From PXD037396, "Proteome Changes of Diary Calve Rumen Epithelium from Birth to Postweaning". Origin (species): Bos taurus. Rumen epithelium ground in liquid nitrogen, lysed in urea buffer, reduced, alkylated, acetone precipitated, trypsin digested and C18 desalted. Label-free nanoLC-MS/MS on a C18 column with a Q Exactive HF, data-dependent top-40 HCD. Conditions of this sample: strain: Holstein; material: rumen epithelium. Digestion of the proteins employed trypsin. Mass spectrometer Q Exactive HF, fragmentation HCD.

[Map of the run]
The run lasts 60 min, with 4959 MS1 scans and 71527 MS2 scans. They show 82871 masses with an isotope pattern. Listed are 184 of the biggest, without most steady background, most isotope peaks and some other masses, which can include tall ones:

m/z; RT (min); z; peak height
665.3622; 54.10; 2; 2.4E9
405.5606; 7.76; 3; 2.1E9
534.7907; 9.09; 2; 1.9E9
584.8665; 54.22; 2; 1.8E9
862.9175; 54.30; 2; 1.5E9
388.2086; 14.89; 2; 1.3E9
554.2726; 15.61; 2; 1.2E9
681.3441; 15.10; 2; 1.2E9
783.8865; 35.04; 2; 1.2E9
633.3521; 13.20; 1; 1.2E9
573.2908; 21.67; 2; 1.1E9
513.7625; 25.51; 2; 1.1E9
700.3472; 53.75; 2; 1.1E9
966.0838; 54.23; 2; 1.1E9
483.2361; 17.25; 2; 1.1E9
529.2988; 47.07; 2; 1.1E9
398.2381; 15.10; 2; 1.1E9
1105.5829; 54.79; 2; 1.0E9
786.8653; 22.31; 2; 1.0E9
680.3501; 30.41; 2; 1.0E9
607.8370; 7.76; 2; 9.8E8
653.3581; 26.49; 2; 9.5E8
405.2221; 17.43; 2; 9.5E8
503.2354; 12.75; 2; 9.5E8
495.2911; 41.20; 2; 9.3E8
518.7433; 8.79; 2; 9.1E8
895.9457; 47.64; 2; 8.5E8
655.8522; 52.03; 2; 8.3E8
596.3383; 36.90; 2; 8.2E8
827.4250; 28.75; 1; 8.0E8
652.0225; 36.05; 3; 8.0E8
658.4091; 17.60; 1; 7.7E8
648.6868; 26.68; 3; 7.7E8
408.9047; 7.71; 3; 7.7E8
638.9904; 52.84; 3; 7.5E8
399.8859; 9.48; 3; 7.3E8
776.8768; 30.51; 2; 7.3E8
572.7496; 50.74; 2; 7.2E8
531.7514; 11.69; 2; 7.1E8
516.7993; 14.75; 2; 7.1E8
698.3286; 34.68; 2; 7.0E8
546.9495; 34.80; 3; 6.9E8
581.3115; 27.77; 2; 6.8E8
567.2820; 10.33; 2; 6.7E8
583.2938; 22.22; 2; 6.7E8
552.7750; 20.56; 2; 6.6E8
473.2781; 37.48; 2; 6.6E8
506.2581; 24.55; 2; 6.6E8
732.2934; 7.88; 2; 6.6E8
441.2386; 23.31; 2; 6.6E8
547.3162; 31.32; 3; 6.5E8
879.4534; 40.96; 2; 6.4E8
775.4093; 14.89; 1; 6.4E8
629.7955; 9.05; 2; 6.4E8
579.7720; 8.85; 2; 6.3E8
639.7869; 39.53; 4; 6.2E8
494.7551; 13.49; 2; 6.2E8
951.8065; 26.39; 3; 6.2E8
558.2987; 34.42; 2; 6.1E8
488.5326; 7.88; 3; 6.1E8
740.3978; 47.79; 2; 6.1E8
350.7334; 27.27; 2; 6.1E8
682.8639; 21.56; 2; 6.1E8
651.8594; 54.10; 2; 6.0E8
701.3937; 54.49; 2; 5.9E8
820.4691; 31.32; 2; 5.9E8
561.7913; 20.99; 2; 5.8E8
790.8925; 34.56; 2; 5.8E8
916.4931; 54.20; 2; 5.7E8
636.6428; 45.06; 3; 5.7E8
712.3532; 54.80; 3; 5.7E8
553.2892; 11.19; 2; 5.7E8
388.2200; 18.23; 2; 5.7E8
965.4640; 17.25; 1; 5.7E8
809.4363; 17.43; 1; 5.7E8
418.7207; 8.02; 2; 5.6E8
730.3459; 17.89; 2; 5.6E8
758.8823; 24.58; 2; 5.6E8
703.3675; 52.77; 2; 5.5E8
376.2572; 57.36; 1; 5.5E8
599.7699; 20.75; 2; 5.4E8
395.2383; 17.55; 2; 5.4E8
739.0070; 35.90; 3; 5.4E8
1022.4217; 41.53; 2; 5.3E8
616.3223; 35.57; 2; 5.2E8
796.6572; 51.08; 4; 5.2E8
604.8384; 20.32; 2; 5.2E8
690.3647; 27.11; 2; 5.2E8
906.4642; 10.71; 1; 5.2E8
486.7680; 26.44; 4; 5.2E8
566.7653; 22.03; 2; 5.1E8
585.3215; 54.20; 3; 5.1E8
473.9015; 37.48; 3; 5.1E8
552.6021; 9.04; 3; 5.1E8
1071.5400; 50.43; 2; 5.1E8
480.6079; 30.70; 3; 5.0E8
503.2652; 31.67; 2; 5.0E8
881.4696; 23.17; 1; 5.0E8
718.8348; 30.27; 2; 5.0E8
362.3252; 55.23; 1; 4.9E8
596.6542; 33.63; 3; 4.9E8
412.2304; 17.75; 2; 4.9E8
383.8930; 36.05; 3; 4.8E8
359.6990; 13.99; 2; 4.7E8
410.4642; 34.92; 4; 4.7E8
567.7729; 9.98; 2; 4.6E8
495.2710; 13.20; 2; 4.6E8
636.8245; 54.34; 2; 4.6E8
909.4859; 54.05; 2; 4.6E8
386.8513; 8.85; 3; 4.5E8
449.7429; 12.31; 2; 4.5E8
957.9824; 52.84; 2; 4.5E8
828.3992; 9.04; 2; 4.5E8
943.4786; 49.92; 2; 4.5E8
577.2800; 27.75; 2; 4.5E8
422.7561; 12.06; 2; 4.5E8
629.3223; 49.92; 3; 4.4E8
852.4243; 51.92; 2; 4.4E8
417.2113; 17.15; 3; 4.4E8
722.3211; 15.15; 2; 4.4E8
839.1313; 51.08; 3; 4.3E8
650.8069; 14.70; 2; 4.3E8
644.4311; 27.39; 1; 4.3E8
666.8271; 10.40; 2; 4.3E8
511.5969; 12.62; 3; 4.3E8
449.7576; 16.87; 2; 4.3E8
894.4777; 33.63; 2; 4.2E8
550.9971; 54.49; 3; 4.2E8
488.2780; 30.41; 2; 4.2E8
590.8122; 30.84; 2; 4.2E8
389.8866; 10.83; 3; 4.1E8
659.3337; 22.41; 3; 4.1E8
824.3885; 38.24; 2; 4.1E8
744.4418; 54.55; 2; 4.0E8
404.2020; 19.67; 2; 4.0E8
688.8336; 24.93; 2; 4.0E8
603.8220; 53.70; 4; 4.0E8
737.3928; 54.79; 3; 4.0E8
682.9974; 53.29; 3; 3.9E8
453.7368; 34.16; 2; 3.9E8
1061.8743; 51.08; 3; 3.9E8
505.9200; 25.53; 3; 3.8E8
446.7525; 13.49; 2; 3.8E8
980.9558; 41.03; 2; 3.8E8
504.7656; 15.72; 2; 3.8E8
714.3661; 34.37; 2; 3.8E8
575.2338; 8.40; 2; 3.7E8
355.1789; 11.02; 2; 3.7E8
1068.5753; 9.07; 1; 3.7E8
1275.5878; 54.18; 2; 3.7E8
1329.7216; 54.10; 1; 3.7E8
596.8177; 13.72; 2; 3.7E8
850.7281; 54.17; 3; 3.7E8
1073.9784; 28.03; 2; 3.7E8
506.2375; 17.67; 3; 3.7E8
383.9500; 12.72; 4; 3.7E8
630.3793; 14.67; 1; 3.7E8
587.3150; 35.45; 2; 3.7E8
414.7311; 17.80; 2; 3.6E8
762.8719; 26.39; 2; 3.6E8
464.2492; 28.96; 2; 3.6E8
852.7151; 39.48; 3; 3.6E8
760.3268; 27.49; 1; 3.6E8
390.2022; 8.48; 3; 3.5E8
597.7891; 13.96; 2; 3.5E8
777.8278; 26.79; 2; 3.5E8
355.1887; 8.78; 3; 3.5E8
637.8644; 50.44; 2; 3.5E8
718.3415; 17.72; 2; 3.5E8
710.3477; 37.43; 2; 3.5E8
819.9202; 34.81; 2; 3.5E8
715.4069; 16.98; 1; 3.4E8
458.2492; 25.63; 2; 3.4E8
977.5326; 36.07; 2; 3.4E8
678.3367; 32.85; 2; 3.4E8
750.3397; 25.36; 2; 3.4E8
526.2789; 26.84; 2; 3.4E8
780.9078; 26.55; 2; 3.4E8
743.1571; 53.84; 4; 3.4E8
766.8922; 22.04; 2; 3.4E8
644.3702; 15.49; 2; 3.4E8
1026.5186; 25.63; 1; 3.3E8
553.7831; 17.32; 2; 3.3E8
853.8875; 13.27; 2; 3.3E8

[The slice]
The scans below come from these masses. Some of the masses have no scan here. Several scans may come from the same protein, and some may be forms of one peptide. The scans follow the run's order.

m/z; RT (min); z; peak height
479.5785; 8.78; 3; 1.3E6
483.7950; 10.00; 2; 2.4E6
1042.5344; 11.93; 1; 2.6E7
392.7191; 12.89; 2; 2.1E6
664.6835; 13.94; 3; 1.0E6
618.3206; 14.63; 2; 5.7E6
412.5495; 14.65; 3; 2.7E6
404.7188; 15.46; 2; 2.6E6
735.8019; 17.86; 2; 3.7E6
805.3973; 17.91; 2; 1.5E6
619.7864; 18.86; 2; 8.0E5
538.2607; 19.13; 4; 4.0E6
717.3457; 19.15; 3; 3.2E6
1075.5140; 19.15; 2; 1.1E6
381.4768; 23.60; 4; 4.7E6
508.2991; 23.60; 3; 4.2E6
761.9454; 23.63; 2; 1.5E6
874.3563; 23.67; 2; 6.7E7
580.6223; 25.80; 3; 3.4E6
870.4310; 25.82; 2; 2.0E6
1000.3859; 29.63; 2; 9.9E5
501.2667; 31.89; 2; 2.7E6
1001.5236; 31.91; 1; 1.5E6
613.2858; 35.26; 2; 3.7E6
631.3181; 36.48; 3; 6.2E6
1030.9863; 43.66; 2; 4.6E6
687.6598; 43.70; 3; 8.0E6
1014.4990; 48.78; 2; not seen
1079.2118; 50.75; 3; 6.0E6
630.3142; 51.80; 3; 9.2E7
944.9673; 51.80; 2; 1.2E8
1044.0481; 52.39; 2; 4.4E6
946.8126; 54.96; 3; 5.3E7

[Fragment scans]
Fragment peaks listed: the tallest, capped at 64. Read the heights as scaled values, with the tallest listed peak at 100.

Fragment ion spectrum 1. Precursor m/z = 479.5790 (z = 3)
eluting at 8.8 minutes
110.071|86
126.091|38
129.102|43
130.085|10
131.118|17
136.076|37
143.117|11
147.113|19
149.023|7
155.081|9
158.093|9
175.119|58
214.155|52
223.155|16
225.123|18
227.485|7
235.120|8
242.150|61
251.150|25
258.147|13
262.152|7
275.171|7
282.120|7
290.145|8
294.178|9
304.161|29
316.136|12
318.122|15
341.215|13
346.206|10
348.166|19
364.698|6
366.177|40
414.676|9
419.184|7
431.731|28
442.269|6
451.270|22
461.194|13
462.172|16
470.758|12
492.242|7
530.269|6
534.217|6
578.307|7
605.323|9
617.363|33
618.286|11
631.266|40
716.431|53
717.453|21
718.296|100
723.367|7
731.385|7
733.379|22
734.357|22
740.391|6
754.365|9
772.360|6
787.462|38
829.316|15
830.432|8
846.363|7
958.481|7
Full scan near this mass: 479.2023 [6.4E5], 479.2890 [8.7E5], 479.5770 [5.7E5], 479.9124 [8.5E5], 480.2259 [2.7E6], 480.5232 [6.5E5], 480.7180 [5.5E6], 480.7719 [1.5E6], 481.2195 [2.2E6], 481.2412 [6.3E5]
Hits:
* GSHLATHGALTESR (probable)
From: Fatty acid desaturase 6 (FADS6, A2VE15)
Assignments:
| m/z | ion |
|---|---|
| 110.071 | imm H |
| 158.093 | y_1-17 |
| 175.119 | y_1 |
| 262.152 | y_2 |
| 282.120 | b_3 |
| 492.242 | y_4 |
| 578.307 | y_11(2+) |
| 605.323 | y_5 |
| 733.379 | y_7 |

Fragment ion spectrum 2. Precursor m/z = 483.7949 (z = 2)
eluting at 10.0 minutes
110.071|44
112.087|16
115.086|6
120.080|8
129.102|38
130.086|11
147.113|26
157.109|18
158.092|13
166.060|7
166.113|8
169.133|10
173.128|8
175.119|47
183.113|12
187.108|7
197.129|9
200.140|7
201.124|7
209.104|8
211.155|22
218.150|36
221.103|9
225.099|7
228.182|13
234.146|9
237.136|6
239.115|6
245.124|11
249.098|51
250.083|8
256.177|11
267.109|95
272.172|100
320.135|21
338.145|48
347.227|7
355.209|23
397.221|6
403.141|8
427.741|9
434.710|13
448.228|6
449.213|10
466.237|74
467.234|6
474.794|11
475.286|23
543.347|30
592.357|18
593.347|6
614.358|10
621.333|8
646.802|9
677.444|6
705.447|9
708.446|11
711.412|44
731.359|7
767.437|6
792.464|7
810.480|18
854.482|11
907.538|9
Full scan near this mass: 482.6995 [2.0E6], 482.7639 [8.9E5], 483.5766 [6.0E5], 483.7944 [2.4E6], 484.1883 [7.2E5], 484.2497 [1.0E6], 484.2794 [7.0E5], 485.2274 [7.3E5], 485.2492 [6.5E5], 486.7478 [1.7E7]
Hits:
* RVPPAALSR (secure)
From: Eukaryotic translation initiation factor 3 subunit A (EIF3A, E1B7R4)
Assignments:
| m/z | ion |
|---|---|
| 112.087 | imm R-17 |
| 157.109 | y_1-18 |
| 158.092 | y_1-17 |
| 175.119 | y_1 |
| 228.182 | a_2 |
| 245.124 | y_2-17 |
| 256.177 | b_2 |
| 474.794 | precursor-18(2+) |
| 475.286 | precursor-17(2+) |
| 592.357 | b_6 |
| 614.358 | y_6 |
| 677.444 | a_7 |
| 705.447 | b_7 |
| 711.412 | y_7 |
| 792.464 | b_8 |
| 810.480 | y_8 |

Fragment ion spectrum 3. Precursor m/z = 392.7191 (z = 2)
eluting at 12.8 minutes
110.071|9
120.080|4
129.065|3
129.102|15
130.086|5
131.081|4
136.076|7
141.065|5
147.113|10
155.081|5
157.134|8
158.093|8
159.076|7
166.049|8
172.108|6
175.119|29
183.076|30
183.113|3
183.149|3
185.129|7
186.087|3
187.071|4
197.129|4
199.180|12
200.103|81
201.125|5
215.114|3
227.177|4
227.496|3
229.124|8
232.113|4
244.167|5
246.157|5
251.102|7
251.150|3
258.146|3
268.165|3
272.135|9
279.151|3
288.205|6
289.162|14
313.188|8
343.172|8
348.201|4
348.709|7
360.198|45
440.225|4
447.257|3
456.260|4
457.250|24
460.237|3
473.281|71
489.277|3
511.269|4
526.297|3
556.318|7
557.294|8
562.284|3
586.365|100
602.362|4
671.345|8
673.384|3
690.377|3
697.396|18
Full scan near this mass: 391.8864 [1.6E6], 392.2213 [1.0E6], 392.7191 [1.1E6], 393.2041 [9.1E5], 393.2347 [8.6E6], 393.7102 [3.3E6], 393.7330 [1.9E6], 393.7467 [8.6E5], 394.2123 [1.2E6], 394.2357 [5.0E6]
Hits:
* IDVPANR (probable)
Assignments:
| m/z | ion |
|---|---|
| 158.093 | y_1-17 |
| 175.119 | y_1 |
| 201.125 | a_2 |
| 268.165 | VPA internal |
| 272.135 | y_2-17 |
| 289.162 | y_2 |
| 343.172 | y_3-17 |
| 360.198 | y_3 |
| 440.225 | y_4-17 |
| 457.250 | y_4 |
| 556.318 | y_5 |
| 671.345 | y_6 |

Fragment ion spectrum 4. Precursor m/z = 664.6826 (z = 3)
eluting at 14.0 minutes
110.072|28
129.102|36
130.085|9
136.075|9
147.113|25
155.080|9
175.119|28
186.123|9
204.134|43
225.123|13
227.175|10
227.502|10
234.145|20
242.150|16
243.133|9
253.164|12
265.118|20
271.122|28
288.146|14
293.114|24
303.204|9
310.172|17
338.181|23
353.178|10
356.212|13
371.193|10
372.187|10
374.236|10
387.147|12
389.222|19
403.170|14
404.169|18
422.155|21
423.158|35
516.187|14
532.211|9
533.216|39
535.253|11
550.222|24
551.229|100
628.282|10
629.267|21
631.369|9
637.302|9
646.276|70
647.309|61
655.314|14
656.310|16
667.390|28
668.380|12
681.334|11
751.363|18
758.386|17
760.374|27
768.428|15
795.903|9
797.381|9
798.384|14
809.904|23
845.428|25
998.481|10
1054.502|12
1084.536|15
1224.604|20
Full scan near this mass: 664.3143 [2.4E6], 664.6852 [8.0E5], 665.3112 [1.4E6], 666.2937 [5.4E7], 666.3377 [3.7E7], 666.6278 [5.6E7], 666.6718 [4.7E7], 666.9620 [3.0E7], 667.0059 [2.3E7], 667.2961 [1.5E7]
Hits:
* LRPTGAAPTGC(cam)AAHSAVAVGK (probable)
From: Rab9 effector protein with kelch motifs (RABEPK, Q5EA50)
Assignments:
| m/z | ion |
|---|---|
| 110.072 | imm H |
| 129.102 | y_1-18 |
| 130.085 | y_1-17 |
| 147.113 | y_1 |
| 175.119 | b_3-18(2+) |
| 186.123 | y_2-18 |
| 204.134 | y_2 |
| 242.150 | AVA internal |
| 253.164 | b_2-17 |
| 303.204 | y_3 |
| 374.236 | y_4 |
| 631.369 | y_7 |
| 667.390 | b_7 |
| 681.334 | b_14(2+) |
| 751.363 | b_16-18(2+) |
| 760.374 | b_16(2+) |
| 768.428 | y_8 |
| 809.904 | b_17(2+) |
| 845.428 | b_18(2+) |
| 1224.604 | b_13 |

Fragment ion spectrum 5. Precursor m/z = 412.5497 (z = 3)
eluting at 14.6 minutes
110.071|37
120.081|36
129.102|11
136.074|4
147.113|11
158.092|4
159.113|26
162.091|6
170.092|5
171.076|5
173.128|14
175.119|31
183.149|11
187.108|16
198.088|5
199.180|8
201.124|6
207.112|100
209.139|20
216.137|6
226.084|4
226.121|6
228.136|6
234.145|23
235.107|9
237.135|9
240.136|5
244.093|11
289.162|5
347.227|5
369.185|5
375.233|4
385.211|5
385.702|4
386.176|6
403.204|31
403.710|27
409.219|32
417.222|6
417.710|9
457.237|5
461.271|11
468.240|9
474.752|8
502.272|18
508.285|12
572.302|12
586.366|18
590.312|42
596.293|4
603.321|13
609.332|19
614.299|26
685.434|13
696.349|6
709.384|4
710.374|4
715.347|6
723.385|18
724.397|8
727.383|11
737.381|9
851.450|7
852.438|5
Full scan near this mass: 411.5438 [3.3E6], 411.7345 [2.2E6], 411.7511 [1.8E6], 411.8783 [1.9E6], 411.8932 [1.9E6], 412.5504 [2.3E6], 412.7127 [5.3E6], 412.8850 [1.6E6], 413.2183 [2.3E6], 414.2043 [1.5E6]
Hits:
* EKEVFTVNNR (secure)
From: Lysosome-associated membrane glycoprotein 2 (LAMP2, F6RXB9)
Assignments:
| m/z | ion |
|---|---|
| 120.081 | imm F |
| 158.092 | y_1-17 |
| 175.119 | y_1 |
| 240.136 | b_2-18 |
| 289.162 | y_2 |
| 386.176 | y_3-17 |
| 403.204 | y_3 |
| 417.222 | b_7(2+) |
| 468.240 | b_4-18 |
| 502.272 | y_4 |
| 603.321 | y_5 |

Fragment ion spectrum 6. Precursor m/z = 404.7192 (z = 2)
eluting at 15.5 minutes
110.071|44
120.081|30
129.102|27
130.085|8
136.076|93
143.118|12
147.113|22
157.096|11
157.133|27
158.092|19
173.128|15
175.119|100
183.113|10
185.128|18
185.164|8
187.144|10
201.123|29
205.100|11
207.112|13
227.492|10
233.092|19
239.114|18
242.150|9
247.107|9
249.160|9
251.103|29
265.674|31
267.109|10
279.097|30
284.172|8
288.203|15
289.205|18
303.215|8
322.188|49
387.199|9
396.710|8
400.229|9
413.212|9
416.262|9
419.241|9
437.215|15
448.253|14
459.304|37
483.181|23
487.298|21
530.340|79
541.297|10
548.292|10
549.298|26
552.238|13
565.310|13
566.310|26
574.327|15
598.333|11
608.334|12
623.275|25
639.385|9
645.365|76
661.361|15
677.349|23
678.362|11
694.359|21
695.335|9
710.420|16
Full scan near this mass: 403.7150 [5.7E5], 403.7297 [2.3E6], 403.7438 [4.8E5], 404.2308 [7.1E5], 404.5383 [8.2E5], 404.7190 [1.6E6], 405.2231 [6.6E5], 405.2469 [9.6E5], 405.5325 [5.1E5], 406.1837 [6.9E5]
Hits: not identified

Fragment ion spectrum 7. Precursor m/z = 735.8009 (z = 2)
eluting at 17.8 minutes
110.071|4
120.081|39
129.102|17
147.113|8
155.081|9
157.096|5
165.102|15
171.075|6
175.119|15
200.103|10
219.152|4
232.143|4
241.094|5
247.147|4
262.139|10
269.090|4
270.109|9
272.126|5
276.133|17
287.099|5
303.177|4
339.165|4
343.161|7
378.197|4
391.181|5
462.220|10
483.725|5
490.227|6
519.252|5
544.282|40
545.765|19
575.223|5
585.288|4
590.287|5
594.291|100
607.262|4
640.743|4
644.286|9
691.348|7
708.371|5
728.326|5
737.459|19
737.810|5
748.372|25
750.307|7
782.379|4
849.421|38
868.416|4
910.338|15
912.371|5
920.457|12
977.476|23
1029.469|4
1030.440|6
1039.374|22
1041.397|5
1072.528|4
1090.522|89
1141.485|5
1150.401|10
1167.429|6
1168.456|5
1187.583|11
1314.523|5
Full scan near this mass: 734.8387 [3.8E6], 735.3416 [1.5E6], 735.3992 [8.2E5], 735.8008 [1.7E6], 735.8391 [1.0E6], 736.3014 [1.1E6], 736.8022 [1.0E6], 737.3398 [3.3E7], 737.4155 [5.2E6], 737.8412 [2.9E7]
Hits:
* GVFQEC(cam)C(cam)QAEDK (secure)
From: Albumin (ALB, P02769)
Assignments:
| m/z | ion |
|---|---|
| 120.081 | imm F |
| 129.102 | a_2 |
| 147.113 | y_1 |
| 157.096 | b_2 |
| 262.139 | y_2 |
| 391.181 | y_3 |
| 462.220 | y_4 |
| 575.223 | y_9-18(2+) |
| 750.307 | y_6 |
| 910.338 | y_7 |
| 1039.374 | y_8 |
| 1150.401 | y_9-17 |
| 1167.429 | y_9 |
| 1314.523 | y_10 |

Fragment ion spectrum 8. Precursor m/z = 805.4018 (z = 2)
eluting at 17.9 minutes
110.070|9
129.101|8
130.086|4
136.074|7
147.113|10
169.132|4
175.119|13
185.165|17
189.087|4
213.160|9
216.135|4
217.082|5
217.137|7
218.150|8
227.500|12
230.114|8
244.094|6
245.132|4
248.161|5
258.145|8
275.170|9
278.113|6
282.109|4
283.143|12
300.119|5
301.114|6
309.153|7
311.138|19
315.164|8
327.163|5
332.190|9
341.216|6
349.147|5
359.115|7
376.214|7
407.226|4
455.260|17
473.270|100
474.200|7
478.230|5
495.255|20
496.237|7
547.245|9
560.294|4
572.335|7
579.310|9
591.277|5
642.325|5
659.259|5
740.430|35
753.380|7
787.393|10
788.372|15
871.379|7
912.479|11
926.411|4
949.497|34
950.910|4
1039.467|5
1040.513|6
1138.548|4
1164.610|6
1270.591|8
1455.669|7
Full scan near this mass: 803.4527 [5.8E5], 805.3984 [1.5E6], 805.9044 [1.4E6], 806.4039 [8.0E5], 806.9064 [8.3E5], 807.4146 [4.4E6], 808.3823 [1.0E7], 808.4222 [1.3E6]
Hits:
* DTTQSKPVSSPFSTK (probable)
From: Nuclear pore complex protein Nup50 (NUP50, A0AAA9TU20)
Assignments:
| m/z | ion |
|---|---|
| 130.086 | y_1-17 |
| 147.113 | y_1 |
| 189.087 | a_2 |
| 217.082 | b_2 |
| 248.161 | y_2 |
| 300.119 | b_3-18 |
| 579.310 | y_5 |
| 753.380 | y_7 |
| 949.497 | y_9 |

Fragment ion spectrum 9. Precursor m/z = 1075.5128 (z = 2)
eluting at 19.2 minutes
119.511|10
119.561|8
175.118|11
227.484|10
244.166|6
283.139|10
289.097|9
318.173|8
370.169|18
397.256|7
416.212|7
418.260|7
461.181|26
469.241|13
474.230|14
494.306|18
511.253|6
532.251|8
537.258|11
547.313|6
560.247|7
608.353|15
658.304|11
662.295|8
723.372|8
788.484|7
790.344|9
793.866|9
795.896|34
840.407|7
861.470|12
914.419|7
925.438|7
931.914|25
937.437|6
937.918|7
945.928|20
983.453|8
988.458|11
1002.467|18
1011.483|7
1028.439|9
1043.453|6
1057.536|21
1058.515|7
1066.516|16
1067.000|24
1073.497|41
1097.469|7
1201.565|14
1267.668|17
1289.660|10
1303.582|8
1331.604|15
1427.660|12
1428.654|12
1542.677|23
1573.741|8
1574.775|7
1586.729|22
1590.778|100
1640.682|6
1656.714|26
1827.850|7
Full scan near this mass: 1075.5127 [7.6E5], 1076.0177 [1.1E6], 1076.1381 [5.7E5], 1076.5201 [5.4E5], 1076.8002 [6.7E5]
Hits:
* ATQC(cam)VPQEEIRDDNPHLK (secure)
From: GrpE protein homolog 1, mitochondrial (GRPEL1, Q3SZC1)
Assignments:
| m/z | ion |
|---|---|
| 283.139 | b_3-18 |
| 289.097 | QC(cam) internal |
| 397.256 | y_3 |
| 461.181 | b_4 |
| 494.306 | y_4 |
| 532.251 | a_5 |
| 560.247 | b_5 |
| 608.353 | y_5 |
| 723.372 | y_6 |
| 795.896 | y_13(2+) |
| 914.419 | b_8 |
| 925.438 | y_15(2+) |
| 945.928 | b_16(2+) |
| 1002.467 | b_17(2+) |
| 1043.453 | b_9 |
| 1066.516 | precursor-18(2+) |
| 1067.000 | precursor-17(2+) |
| 1427.660 | b_12 |
| 1428.654 | b_12+i |
| 1542.677 | b_13 |
| 1573.741 | y_13-17 |
| 1590.778 | y_13 |
| 1656.714 | b_14 |

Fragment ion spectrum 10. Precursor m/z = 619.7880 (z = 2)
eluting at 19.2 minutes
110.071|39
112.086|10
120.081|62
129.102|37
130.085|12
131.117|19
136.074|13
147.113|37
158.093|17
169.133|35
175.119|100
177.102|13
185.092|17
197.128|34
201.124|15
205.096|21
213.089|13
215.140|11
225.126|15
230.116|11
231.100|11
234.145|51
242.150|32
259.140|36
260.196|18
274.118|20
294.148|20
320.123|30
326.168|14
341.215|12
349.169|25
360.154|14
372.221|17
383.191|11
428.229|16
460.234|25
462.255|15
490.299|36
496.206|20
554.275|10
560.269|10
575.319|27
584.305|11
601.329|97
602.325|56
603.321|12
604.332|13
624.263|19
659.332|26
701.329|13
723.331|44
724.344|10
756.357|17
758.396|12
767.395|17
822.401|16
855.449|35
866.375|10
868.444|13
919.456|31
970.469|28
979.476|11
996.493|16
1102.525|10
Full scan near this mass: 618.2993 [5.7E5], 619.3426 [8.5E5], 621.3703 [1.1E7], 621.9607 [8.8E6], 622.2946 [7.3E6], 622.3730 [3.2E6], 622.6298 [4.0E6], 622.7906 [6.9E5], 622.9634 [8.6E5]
Hits:
* FGDPVVQSDM(ox)K (secure)
From: Heat shock 70 kDa protein 1A (HSPA1A, Q27975) (or a close relative)
Assignments:
| m/z | ion |
|---|---|
| 120.081 | imm F |
| 129.102 | y_1-18 |
| 130.085 | y_1-17 |
| 147.113 | y_1 |
| 177.102 | a_2 |
| 205.096 | b_2 |
| 294.148 | y_2 |
| 320.123 | b_3 |
| 428.229 | y_8-64(2+) |
| 460.234 | y_8(2+) |
| 496.206 | y_4 |
| 560.269 | y_5-64 |
| 624.263 | y_5 |
| 659.332 | y_6-64 |
| 723.331 | y_6 |
| 822.401 | y_7 |
| 855.449 | y_8-64 |
| 919.456 | y_8 |

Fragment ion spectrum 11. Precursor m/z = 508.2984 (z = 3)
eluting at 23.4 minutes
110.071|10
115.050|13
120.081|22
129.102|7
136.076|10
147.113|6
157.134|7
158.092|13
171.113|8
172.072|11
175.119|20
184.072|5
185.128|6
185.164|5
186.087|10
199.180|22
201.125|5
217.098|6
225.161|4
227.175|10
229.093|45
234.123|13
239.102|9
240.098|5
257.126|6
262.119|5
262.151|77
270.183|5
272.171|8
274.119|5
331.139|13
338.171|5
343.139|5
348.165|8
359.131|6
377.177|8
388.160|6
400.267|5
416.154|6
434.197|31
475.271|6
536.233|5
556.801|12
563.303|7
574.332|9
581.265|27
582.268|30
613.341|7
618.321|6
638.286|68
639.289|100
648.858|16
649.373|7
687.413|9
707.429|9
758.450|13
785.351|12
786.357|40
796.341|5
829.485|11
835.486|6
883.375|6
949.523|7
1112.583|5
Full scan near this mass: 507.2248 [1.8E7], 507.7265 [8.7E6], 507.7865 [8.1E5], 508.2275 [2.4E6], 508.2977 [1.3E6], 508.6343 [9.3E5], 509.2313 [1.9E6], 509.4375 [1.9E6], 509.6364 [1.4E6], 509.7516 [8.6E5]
Hits:
* LLALYNQGHIKPR (secure)
From: Synaptic vesicle membrane protein VAT-1 homolog (VAT1, F1MUP9)
Assignments:
| m/z | ion |
|---|---|
| 110.071 | imm H |
| 136.076 | imm Y |
| 158.092 | y_1-17 |
| 175.119 | y_1 |
| 199.180 | a_2 |
| 227.175 | b_2 |
| 272.171 | y_2 |
| 400.267 | y_3 |
| 475.271 | y_8(2+) |
| 556.801 | y_9(2+) |
| 613.341 | y_10(2+) |
| 648.858 | y_11(2+) |
| 707.429 | y_6 |
| 835.486 | y_7 |
| 949.523 | y_8 |
| 1112.583 | y_9 |
Looks chimeric with: GGNFGFGDSR, 2+, precursor 507.22. Ions: b_2 115.050, b_3 229.093, y_2 262.151, y_3 377.177, y_4 434.197, y_5 581.265, y_6 638.286, y_7 785.351

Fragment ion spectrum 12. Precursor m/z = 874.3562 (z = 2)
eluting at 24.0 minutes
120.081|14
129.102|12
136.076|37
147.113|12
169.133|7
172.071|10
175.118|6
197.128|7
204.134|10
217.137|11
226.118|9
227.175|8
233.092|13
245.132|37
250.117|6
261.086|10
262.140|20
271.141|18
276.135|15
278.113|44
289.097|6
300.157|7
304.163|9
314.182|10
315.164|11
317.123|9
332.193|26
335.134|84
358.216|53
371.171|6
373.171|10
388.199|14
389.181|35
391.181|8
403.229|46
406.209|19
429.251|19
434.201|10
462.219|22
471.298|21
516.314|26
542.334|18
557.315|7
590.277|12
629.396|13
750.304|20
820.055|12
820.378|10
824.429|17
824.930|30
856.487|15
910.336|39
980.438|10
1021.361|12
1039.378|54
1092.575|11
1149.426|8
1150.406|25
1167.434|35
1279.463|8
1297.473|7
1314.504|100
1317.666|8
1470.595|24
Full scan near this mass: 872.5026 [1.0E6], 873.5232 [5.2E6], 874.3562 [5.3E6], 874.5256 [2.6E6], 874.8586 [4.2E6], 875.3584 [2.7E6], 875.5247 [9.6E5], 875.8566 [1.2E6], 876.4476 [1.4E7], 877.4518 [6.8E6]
Against scan 7, the neutral mass is about 277.11 Da heavier. The peaks in common include that scan's y_2, y_3, y_4, y_6, y_7, y_8, y_9 and y_10. Shifted by that mass: scan 7's b_2 to 434.201 (b_4 here).
Hits:
* YNGVFQEC(cam)C(cam)QAEDK (secure)
From: Albumin (ALB, P02769)
Assignments:
| m/z | ion |
|---|---|
| 120.081 | imm F |
| 129.102 | y_1-18 |
| 136.076 | imm Y |
| 147.113 | y_1 |
| 172.071 | NG internal |
| 250.117 | a_2 |
| 261.086 | b_2-17 |
| 262.140 | y_2 |
| 271.141 | NGV internal |
| 276.135 | FQ internal |
| 278.113 | b_2 |
| 289.097 | C(cam)Q internal |
| 304.163 | GVF internal |
| 317.123 | b_3-18 |
| 335.134 | b_3 |
| 373.171 | y_3-18 |
| 391.181 | y_3 |
| 406.209 | a_4 |
| 434.201 | b_4 |
| 462.219 | y_4 |
| 590.277 | y_5 |
| 750.304 | y_6 |
| 910.336 | y_7 |
| 1021.361 | y_8-18 |
| 1039.378 | y_8 |
| 1149.426 | y_9-18 |
| 1150.406 | y_9-17 |
| 1167.434 | y_9 |
| 1297.473 | y_10-17 |
| 1314.504 | y_10 |
| 1470.595 | y_12 |

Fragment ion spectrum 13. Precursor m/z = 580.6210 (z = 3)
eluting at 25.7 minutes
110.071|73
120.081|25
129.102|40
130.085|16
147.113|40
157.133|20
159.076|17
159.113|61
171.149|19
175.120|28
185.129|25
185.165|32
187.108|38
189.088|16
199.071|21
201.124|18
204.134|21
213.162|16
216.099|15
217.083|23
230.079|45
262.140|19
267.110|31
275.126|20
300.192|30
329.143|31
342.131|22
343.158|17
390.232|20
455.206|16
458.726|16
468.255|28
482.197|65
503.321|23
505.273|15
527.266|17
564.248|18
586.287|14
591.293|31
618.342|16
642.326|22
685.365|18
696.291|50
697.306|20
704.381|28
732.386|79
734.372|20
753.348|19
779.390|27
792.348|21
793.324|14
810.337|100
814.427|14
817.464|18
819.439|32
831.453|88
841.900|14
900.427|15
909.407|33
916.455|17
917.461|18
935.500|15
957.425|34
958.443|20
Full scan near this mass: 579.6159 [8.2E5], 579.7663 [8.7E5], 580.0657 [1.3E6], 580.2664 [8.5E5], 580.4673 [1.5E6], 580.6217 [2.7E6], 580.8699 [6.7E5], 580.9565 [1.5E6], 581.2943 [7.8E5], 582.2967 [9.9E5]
Hits:
* HESQVDNVVNDLKDK (secure)
From: Receptor expression-enhancing protein 5 (REEP5, Q29RM3)
Assignments:
| m/z | ion |
|---|---|
| 110.071 | imm H |
| 129.102 | y_1-18 |
| 130.085 | y_1-17 |
| 147.113 | y_1 |
| 187.108 | y_3-17(2+) |
| 189.088 | ES-28 internal |
| 199.071 | ES-18 internal |
| 216.099 | SQ internal |
| 217.083 | ES internal |
| 230.079 | DN internal |
| 262.140 | y_2 |
| 267.110 | b_2 |
| 329.143 | VDN internal |
| 390.232 | y_3 |
| 455.206 | b_8(2+) |
| 482.197 | b_4 |
| 503.321 | y_4 |
| 564.248 | b_5-17 |
| 618.342 | y_5 |
| 685.365 | y_12-17(2+) |
| 696.291 | b_6 |
| 732.386 | y_6 |
| 793.324 | b_7-17 |
| 810.337 | b_7 |
| 814.427 | y_7-17 |
| 831.453 | y_7 |
| 909.407 | b_8 |

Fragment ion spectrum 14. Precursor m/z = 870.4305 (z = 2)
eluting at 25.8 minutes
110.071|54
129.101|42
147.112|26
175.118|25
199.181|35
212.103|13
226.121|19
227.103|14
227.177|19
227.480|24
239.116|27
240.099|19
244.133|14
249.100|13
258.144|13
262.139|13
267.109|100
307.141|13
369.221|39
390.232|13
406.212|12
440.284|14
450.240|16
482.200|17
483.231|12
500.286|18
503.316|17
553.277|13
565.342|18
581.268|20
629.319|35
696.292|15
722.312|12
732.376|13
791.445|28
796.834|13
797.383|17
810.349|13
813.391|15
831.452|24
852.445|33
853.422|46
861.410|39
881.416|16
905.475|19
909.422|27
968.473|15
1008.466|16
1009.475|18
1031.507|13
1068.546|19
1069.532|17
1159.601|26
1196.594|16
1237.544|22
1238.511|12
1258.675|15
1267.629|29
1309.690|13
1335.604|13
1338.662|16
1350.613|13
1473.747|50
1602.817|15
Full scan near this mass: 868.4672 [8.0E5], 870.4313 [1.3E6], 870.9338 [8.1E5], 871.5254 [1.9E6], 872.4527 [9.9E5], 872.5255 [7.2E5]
Same neutral mass as scan 13, in a different charge state and at about the same time. The peaks in common include scan 13's b_7, b_8, y_1, y_2, y_3, y_4, y_6 and y_7.
Hits:
* HESQVDNVVNDLKDK (secure)
From: Receptor expression-enhancing protein 5 (REEP5, Q29RM3)
Assignments:
| m/z | ion |
|---|---|
| 110.071 | imm H |
| 129.101 | y_1-18 |
| 147.112 | y_1 |
| 239.116 | a_2 |
| 244.133 | y_2-18 |
| 249.100 | b_2-18 |
| 262.139 | y_2 |
| 267.109 | b_2 |
| 390.232 | y_3 |
| 482.200 | b_4 |
| 503.316 | y_4 |
| 581.268 | b_5 |
| 696.292 | b_6 |
| 732.376 | y_6 |
| 797.383 | b_14(2+) |
| 810.349 | b_7 |
| 831.452 | y_7 |
| 861.410 | precursor-18(2+) |
| 909.422 | b_8 |
| 1008.466 | b_9 |
| 1009.475 | b_9+i |
| 1159.601 | y_10 |
| 1237.544 | b_11 |
| 1258.675 | y_11 |
| 1350.613 | b_12 |
| 1473.747 | y_13 |
| 1602.817 | y_14 |

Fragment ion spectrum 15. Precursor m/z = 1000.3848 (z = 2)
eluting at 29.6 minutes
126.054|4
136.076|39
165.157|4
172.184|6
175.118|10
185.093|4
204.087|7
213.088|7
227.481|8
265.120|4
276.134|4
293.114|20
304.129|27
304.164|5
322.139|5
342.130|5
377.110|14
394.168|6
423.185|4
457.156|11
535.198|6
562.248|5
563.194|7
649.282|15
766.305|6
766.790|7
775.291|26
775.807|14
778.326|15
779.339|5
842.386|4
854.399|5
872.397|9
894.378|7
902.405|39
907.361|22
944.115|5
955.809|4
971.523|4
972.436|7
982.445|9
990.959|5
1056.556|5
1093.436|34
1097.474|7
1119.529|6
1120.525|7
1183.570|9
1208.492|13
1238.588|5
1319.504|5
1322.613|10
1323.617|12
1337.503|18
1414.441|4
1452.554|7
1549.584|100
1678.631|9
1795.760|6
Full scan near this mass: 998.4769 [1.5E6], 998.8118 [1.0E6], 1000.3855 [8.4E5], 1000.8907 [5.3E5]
Hits:
* GTYEPDEDWEESQ(deam)EER (probable)
From: Aquaporin-5 (AQP5, F1N5Z0)
Assignments:
| m/z | ion |
|---|---|
| 136.076 | imm Y |
| 175.118 | y_1 |
| 185.093 | PD-28 internal |
| 213.088 | PD internal |
| 265.120 | TY internal |
| 293.114 | YE internal |
| 304.129 | b_3-18 |
| 304.164 | y_2 |
| 322.139 | b_3 |
| 342.130 | EPD internal |
| 457.156 | PDED internal |
| 562.248 | y_4 |
| 649.282 | y_5 |
| 766.305 | y_12-18(2+) |
| 766.790 | y_12-17(2+) |
| 775.291 | y_12(2+) |
| 778.326 | y_6 |
| 907.361 | y_7 |
| 1093.436 | y_8 |
| 1208.492 | y_9 |
| 1319.504 | y_10-18 |
| 1337.503 | y_10 |
| 1452.554 | y_11 |
| 1549.584 | y_12 |
| 1678.631 | y_13 |

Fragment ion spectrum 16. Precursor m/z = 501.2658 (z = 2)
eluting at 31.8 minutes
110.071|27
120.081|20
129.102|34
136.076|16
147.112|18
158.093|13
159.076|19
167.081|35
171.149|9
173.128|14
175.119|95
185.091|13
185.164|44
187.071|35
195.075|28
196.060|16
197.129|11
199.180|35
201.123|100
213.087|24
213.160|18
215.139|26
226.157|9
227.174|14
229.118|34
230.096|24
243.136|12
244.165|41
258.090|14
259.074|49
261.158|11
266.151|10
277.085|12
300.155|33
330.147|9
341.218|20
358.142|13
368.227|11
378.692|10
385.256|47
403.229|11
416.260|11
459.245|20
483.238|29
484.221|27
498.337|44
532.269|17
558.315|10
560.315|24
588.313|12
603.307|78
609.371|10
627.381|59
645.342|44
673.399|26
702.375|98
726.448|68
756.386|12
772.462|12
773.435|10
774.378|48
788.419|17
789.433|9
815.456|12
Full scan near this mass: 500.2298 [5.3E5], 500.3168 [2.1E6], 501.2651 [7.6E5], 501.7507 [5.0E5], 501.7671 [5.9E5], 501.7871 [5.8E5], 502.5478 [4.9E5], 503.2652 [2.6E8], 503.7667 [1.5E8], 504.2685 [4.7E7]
Hits:
* DAIVAELDR (secure)
From: Coatomer subunit epsilon (COPE, Q28104)
Assignments:
| m/z | ion |
|---|---|
| 158.093 | y_1-17 |
| 159.076 | a_2 |
| 175.119 | y_1 |
| 187.071 | b_2 |
| 300.155 | b_3 |
| 403.229 | y_3 |
| 532.269 | y_4 |
| 603.307 | y_5 |
| 702.375 | y_6 |
| 815.456 | y_7 |

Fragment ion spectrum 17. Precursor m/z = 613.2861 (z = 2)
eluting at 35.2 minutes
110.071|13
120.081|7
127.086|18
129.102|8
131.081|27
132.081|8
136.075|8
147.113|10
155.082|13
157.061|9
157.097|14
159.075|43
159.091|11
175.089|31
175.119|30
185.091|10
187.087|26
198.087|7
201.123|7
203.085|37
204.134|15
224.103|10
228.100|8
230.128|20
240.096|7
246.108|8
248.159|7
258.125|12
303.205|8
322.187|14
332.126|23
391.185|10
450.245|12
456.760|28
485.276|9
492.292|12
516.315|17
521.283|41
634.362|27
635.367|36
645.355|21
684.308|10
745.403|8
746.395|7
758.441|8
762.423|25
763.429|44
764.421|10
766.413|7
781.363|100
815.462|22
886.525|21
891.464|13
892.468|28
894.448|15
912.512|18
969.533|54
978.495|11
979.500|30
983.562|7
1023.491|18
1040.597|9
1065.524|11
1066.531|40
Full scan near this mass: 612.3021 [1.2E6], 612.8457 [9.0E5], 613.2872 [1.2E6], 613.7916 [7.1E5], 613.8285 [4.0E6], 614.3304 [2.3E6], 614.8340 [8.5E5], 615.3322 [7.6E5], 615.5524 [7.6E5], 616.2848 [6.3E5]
Hits:
* AMELPSMYQR (secure)
From: Prohibitin-2 (PHB2, Q2HJ97)
Assignments:
| m/z | ion |
|---|---|
| 136.075 | imm Y |
| 175.089 | a_2 |
| 175.119 | y_1 |
| 203.085 | b_2 |
| 332.126 | b_3 |
| 391.185 | y_6(2+) |
| 684.308 | y_5 |
| 781.363 | y_6 |
| 894.448 | y_7 |
| 1023.491 | y_8 |

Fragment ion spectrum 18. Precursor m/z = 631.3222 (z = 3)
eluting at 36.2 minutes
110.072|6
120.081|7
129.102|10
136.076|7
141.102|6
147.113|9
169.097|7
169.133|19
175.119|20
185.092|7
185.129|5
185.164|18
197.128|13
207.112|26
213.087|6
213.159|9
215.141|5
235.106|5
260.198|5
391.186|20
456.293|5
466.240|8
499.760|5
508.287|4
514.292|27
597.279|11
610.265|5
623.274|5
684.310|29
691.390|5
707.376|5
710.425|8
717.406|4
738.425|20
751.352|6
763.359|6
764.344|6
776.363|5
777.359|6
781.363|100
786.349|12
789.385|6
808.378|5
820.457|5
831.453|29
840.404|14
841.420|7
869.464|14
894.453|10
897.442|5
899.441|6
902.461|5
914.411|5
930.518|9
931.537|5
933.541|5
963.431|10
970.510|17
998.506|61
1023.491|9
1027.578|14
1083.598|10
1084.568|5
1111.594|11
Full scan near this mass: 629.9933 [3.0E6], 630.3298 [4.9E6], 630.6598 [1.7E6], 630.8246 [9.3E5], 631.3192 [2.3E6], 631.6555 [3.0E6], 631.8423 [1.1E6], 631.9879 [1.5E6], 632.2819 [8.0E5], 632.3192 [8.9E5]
Relative to scan 17, this peptide measures about 666.39 Da heavier. Shared peaks include scan 17's y_1, y_5, y_6, y_6(2+), y_7 and y_8. Shifted by that mass: that scan's b_2 to 869.464 (b_8 here), b_3 to 998.506 (b_9 here).
Hits:
* VLSRPNAMELPSMYQR (secure)
From: Prohibitin-2 (PHB2, Q2HJ97)
Assignments:
| m/z | ion |
|---|---|
| 136.076 | imm Y |
| 175.119 | y_1 |
| 185.092 | PS internal |
| 185.164 | a_2 |
| 213.159 | b_2 |
| 391.186 | y_6(2+) |
| 456.293 | b_4 |
| 466.240 | y_3 |
| 499.760 | b_9(2+) |
| 597.279 | y_4 |
| 684.310 | y_5 |
| 710.425 | a_7 |
| 738.425 | b_7 |
| 763.359 | y_6-18 |
| 764.344 | y_6-17 |
| 781.363 | y_6 |
| 840.404 | y_14(2+) |
| 869.464 | b_8 |
| 894.453 | y_7 |
| 970.510 | a_9 |
| 998.506 | b_9 |
| 1023.491 | y_8 |
| 1083.598 | a_10 |
| 1111.594 | b_10 |

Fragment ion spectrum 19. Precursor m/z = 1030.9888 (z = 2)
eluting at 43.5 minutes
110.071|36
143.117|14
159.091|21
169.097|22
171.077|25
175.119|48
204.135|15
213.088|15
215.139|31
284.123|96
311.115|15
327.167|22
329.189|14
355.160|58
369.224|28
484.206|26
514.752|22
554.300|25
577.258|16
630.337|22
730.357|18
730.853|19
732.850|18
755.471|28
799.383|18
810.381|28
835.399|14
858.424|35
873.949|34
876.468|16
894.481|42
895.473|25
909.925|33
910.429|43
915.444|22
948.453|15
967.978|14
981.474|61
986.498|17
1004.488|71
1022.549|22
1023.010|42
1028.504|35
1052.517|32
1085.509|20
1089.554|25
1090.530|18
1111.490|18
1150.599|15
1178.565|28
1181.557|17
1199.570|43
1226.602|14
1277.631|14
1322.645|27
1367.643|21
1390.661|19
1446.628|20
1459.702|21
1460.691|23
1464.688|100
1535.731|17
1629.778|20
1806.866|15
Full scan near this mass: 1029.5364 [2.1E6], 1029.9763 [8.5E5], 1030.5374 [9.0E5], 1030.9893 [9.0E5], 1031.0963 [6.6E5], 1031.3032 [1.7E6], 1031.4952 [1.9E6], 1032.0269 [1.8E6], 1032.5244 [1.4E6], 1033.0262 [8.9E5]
Hits:
* EIPADAPWEAPHAVEWDK (probable)
From: Amine oxidase [flavin-containing] A (MAOA, P21398)
Assignments:
| m/z | ion |
|---|---|
| 110.071 | imm H |
| 159.091 | imm W |
| 215.139 | a_2 |
| 284.123 | PAD internal |
| 355.160 | PADA internal |
| 577.258 | y_4 |
| 732.850 | y_12(2+) |
| 909.925 | y_16(2+) |
| 910.429 | y_16(2+)+i |
| 981.474 | y_8 |
| 1052.517 | y_9 |
| 1181.557 | y_10 |
| 1367.643 | y_11 |
| 1464.688 | y_12 |
| 1535.731 | y_13 |

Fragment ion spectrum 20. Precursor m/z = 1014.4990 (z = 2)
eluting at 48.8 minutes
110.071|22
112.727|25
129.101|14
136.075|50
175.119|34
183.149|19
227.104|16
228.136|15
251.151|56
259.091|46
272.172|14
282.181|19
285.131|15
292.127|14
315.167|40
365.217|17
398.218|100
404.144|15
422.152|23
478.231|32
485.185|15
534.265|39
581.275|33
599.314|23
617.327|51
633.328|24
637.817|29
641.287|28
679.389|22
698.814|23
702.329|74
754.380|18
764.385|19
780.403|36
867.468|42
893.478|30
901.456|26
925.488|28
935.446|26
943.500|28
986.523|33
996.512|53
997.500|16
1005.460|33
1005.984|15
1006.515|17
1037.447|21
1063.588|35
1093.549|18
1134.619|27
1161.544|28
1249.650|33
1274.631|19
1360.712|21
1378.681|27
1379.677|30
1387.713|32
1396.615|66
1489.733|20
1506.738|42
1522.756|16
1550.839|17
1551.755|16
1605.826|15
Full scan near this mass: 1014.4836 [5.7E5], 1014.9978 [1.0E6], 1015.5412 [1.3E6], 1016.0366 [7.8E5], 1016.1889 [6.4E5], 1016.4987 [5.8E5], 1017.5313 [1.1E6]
Hits:
* EEYVQEDAGIIFVGSTNR as its M+1 isotope (probable)
From: Protein-glutamine gamma-glutamyltransferase E (TGM3, A6QP57)
Assignments:
| m/z | ion |
|---|---|
| 136.075 | imm Y |
| 175.119 | y_1 |
| 259.091 | b_2 |
| 404.144 | b_3-18 |
| 422.152 | b_3 |
| 534.265 | y_5 |
| 633.328 | y_6 |
| 780.403 | y_7 |
| 893.478 | y_8 |
| 1005.460 | precursor-17(2+) |
| 1063.588 | y_10 |
| 1134.619 | y_11 |
| 1249.650 | y_12 |
| 1378.681 | y_13 |
| 1379.677 | y_13+i |
| 1489.733 | y_14-17 |
| 1506.738 | y_14 |
| 1605.826 | y_15 |

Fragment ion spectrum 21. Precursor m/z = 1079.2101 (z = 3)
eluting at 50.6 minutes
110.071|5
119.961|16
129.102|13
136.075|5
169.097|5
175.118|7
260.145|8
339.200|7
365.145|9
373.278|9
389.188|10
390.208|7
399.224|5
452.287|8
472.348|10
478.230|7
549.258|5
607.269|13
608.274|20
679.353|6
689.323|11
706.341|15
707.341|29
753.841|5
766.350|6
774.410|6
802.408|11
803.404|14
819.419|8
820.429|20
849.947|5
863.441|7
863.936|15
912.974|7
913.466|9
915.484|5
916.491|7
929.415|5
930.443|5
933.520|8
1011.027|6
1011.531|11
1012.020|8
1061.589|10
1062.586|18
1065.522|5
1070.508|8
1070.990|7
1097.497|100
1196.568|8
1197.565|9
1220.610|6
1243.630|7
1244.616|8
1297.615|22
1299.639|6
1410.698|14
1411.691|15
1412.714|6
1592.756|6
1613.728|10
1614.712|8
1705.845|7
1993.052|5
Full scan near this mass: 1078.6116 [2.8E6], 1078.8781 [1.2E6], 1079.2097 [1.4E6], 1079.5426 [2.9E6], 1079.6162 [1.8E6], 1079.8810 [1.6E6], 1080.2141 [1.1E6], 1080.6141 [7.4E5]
Hits:
* MKEIAEAYLGHPVTNAVITVPAYFNDSQR as its M+1 isotope (uncertain)
* MKEIAEAYLGHPVTN(deam)AVITVPAYFNDSQR (outside chance)
From: Heat shock 70 kDa protein 1A (HSPA1A, Q27975) (or a close relative), if the peptide is right
Assignments for the first candidate:
| m/z | ion |
|---|---|
| 110.071 | imm H |
| 136.075 | imm Y |
| 175.118 | y_1 |
| 260.145 | b_2 |
| 389.188 | b_3 |
| 390.208 | y_3 |
| 549.258 | y_9(2+) |
| 766.350 | y_6 |
| 819.419 | b_15-17(2+) |
| 863.441 | b_16(2+) |
| 863.936 | b_16(2+)+i |
| 912.974 | b_17(2+) |
| 929.415 | y_7 |
| 1011.027 | b_19-18(2+) |
| 1011.531 | b_19-17(2+) |
| 1097.497 | y_9 |
| 1196.568 | y_10 |
| 1197.565 | y_10+i |
| 1243.630 | b_11 |
| 1297.615 | y_11 |
| 1410.698 | y_12 |
| 1411.691 | y_12+i |

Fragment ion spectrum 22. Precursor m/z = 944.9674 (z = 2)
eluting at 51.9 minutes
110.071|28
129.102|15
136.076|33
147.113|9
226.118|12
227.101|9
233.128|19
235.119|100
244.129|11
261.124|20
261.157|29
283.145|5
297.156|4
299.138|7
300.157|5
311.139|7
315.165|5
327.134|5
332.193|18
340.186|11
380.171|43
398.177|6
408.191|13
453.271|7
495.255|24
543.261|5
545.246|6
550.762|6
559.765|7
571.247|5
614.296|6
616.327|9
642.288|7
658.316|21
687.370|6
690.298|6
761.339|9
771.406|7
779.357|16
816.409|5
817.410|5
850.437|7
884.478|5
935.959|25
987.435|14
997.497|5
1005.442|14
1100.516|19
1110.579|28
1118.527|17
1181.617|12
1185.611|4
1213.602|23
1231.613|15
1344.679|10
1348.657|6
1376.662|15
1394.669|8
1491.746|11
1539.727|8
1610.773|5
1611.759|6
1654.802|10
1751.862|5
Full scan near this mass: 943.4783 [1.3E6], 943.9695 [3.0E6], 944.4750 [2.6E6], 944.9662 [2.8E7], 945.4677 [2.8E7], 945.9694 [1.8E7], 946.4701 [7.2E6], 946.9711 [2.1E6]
Hits:
* HPYFYAPELLYYANK (secure)
From: Albumin (ALB, P02769)
Assignments:
| m/z | ion |
|---|---|
| 110.071 | imm H |
| 129.102 | y_1-18 |
| 136.076 | imm Y |
| 147.113 | y_1 |
| 227.101 | PE internal |
| 233.128 | PY-28 internal |
| 235.119 | b_2 |
| 244.129 | y_2-17 |
| 261.124 | PY internal |
| 261.157 | y_2 |
| 283.145 | YF-28 internal |
| 299.138 | YY-28 internal |
| 311.139 | YF internal |
| 315.165 | y_3-17 |
| 327.134 | YY internal |
| 332.193 | y_3 |
| 340.186 | PEL internal |
| 380.171 | b_3-18 |
| 398.177 | b_3 |
| 408.191 | PYF internal |
| 453.271 | PELL internal |
| 495.255 | y_4 |
| 545.246 | b_4 |
| 550.762 | b_9-18(2+) |
| 559.765 | b_9(2+) |
| 642.288 | PYFYA internal |
| 658.316 | y_5 |
| 690.298 | b_5-18 |
| 761.339 | b_6-18 |
| 771.406 | y_6 |
| 779.357 | b_6 |
| 884.478 | y_7 |
| 935.959 | precursor-18(2+) |
| 987.435 | b_8-18 |
| 1005.442 | b_8 |
| 1100.516 | b_9-18 |
| 1110.579 | y_9 |
| 1118.527 | b_9 |
| 1181.617 | y_10 |
| 1213.602 | b_10-18 |
| 1231.613 | b_10 |
| 1344.679 | y_11 |
| 1376.662 | b_11-18 |
| 1394.669 | b_11 |
| 1491.746 | y_12 |
| 1539.727 | b_12-18 |
| 1610.773 | b_13-18 |
| 1654.802 | y_13 |
| 1751.862 | y_14 |

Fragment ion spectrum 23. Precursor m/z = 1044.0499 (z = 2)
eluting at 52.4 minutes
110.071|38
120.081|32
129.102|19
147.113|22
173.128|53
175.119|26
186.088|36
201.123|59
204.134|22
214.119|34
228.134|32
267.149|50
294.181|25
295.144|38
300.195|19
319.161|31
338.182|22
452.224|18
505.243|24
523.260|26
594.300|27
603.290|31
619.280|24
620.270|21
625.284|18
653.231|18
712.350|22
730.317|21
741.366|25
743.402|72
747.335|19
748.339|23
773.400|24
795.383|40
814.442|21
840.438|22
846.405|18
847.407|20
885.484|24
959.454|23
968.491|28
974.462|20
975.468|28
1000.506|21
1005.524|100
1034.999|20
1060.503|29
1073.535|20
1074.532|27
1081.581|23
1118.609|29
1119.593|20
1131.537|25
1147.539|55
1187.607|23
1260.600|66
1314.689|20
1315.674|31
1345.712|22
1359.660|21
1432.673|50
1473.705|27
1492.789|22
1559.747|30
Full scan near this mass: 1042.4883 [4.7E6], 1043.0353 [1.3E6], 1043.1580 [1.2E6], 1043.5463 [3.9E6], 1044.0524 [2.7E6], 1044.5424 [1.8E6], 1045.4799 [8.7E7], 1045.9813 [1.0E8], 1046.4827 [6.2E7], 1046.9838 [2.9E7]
Hits:
* LSHNAAFVQLPIGLESDFK as its M+1 isotope (secure)
From: Elongation factor G, mitochondrial (GFM1, A0AAA9TGR1)
Assignments:
| m/z | ion |
|---|---|
| 110.071 | imm H |
| 120.081 | imm F |
| 129.102 | y_1-18 |
| 147.113 | y_1 |
| 173.128 | a_2 |
| 201.123 | b_2 |
| 294.181 | y_2 |
| 338.182 | b_3 |
| 452.224 | b_4 |
| 505.243 | b_5-18 |
| 523.260 | b_5 |
| 594.300 | b_6 |
| 625.284 | y_5 |
| 741.366 | b_7 |
| 795.383 | y_7 |
| 840.438 | b_8 |
| 968.491 | b_9 |
| 1005.524 | y_9 |
| 1081.581 | b_10 |
| 1118.609 | y_10 |
| 1345.712 | y_12 |
| 1492.789 | y_13 |

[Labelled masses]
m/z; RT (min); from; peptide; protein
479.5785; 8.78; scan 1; GSHLATHGALTESR; FADS6
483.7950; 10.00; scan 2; RVPPAALSR; EIF3A
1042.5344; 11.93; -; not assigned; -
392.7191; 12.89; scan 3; IDVPANR; -
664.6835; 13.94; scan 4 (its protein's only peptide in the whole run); LRPTGAAPTGC(cam)AAHSAVAVGK; RABEPK (rests on one peptide)
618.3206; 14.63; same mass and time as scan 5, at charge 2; EKEVFTVNNR; LAMP2
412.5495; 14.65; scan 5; EKEVFTVNNR; LAMP2
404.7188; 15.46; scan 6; not assigned; -
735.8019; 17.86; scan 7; GVFQEC(cam)C(cam)QAEDK; ALB
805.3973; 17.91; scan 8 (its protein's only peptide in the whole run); DTTQSKPVSSPFSTK; NUP50 (rests on one peptide)
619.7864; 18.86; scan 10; FGDPVVQSDM(ox)K; HSPA1A (or a close relative)
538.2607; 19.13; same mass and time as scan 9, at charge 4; ATQC(cam)VPQEEIRDDNPHLK; GRPEL1
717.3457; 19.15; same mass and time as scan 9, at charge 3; ATQC(cam)VPQEEIRDDNPHLK; GRPEL1
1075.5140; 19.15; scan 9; ATQC(cam)VPQEEIRDDNPHLK; GRPEL1
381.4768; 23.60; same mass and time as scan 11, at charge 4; LLALYNQGHIKPR; VAT1
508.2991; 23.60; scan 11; LLALYNQGHIKPR; VAT1
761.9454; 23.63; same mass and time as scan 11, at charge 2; LLALYNQGHIKPR; VAT1
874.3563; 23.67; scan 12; YNGVFQEC(cam)C(cam)QAEDK; ALB
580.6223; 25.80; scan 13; HESQVDNVVNDLKDK; REEP5
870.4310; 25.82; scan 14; HESQVDNVVNDLKDK; REEP5
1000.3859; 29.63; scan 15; GTYEPDEDWEESQ(deam)EER; AQP5
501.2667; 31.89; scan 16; DAIVAELDR; COPE
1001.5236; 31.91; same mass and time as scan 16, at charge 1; DAIVAELDR; COPE
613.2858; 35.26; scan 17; AMELPSMYQR; PHB2
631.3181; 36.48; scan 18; VLSRPNAMELPSMYQR; PHB2
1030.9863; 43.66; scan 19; EIPADAPWEAPHAVEWDK; MAOA
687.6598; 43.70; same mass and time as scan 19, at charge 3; EIPADAPWEAPHAVEWDK; MAOA
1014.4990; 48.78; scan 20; EEYVQEDAGIIFVGSTNR as its M+1 isotope; TGM3
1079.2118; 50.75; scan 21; MKEIAEAYLGHPVTNAVITVPAYFNDSQR as its M+1 isotope (only a guess); HSPA1A (or a close relative), if the peptide is right
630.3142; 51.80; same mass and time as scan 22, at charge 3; HPYFYAPELLYYANK; ALB
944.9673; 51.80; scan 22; HPYFYAPELLYYANK; ALB
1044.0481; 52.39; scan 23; LSHNAAFVQLPIGLESDFK as its M+1 isotope; GFM1
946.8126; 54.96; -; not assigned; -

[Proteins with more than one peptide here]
- Scans 7, 12 and 22: 3 peptides of Albumin (ALB, P02769). These scans cover residues 169-197 of its 607 residues.
- Scans 17 and 18: 2 peptides of Prohibitin-2 (PHB2, Q2HJ97). These scans cover residues 108-123 of its 299 residues.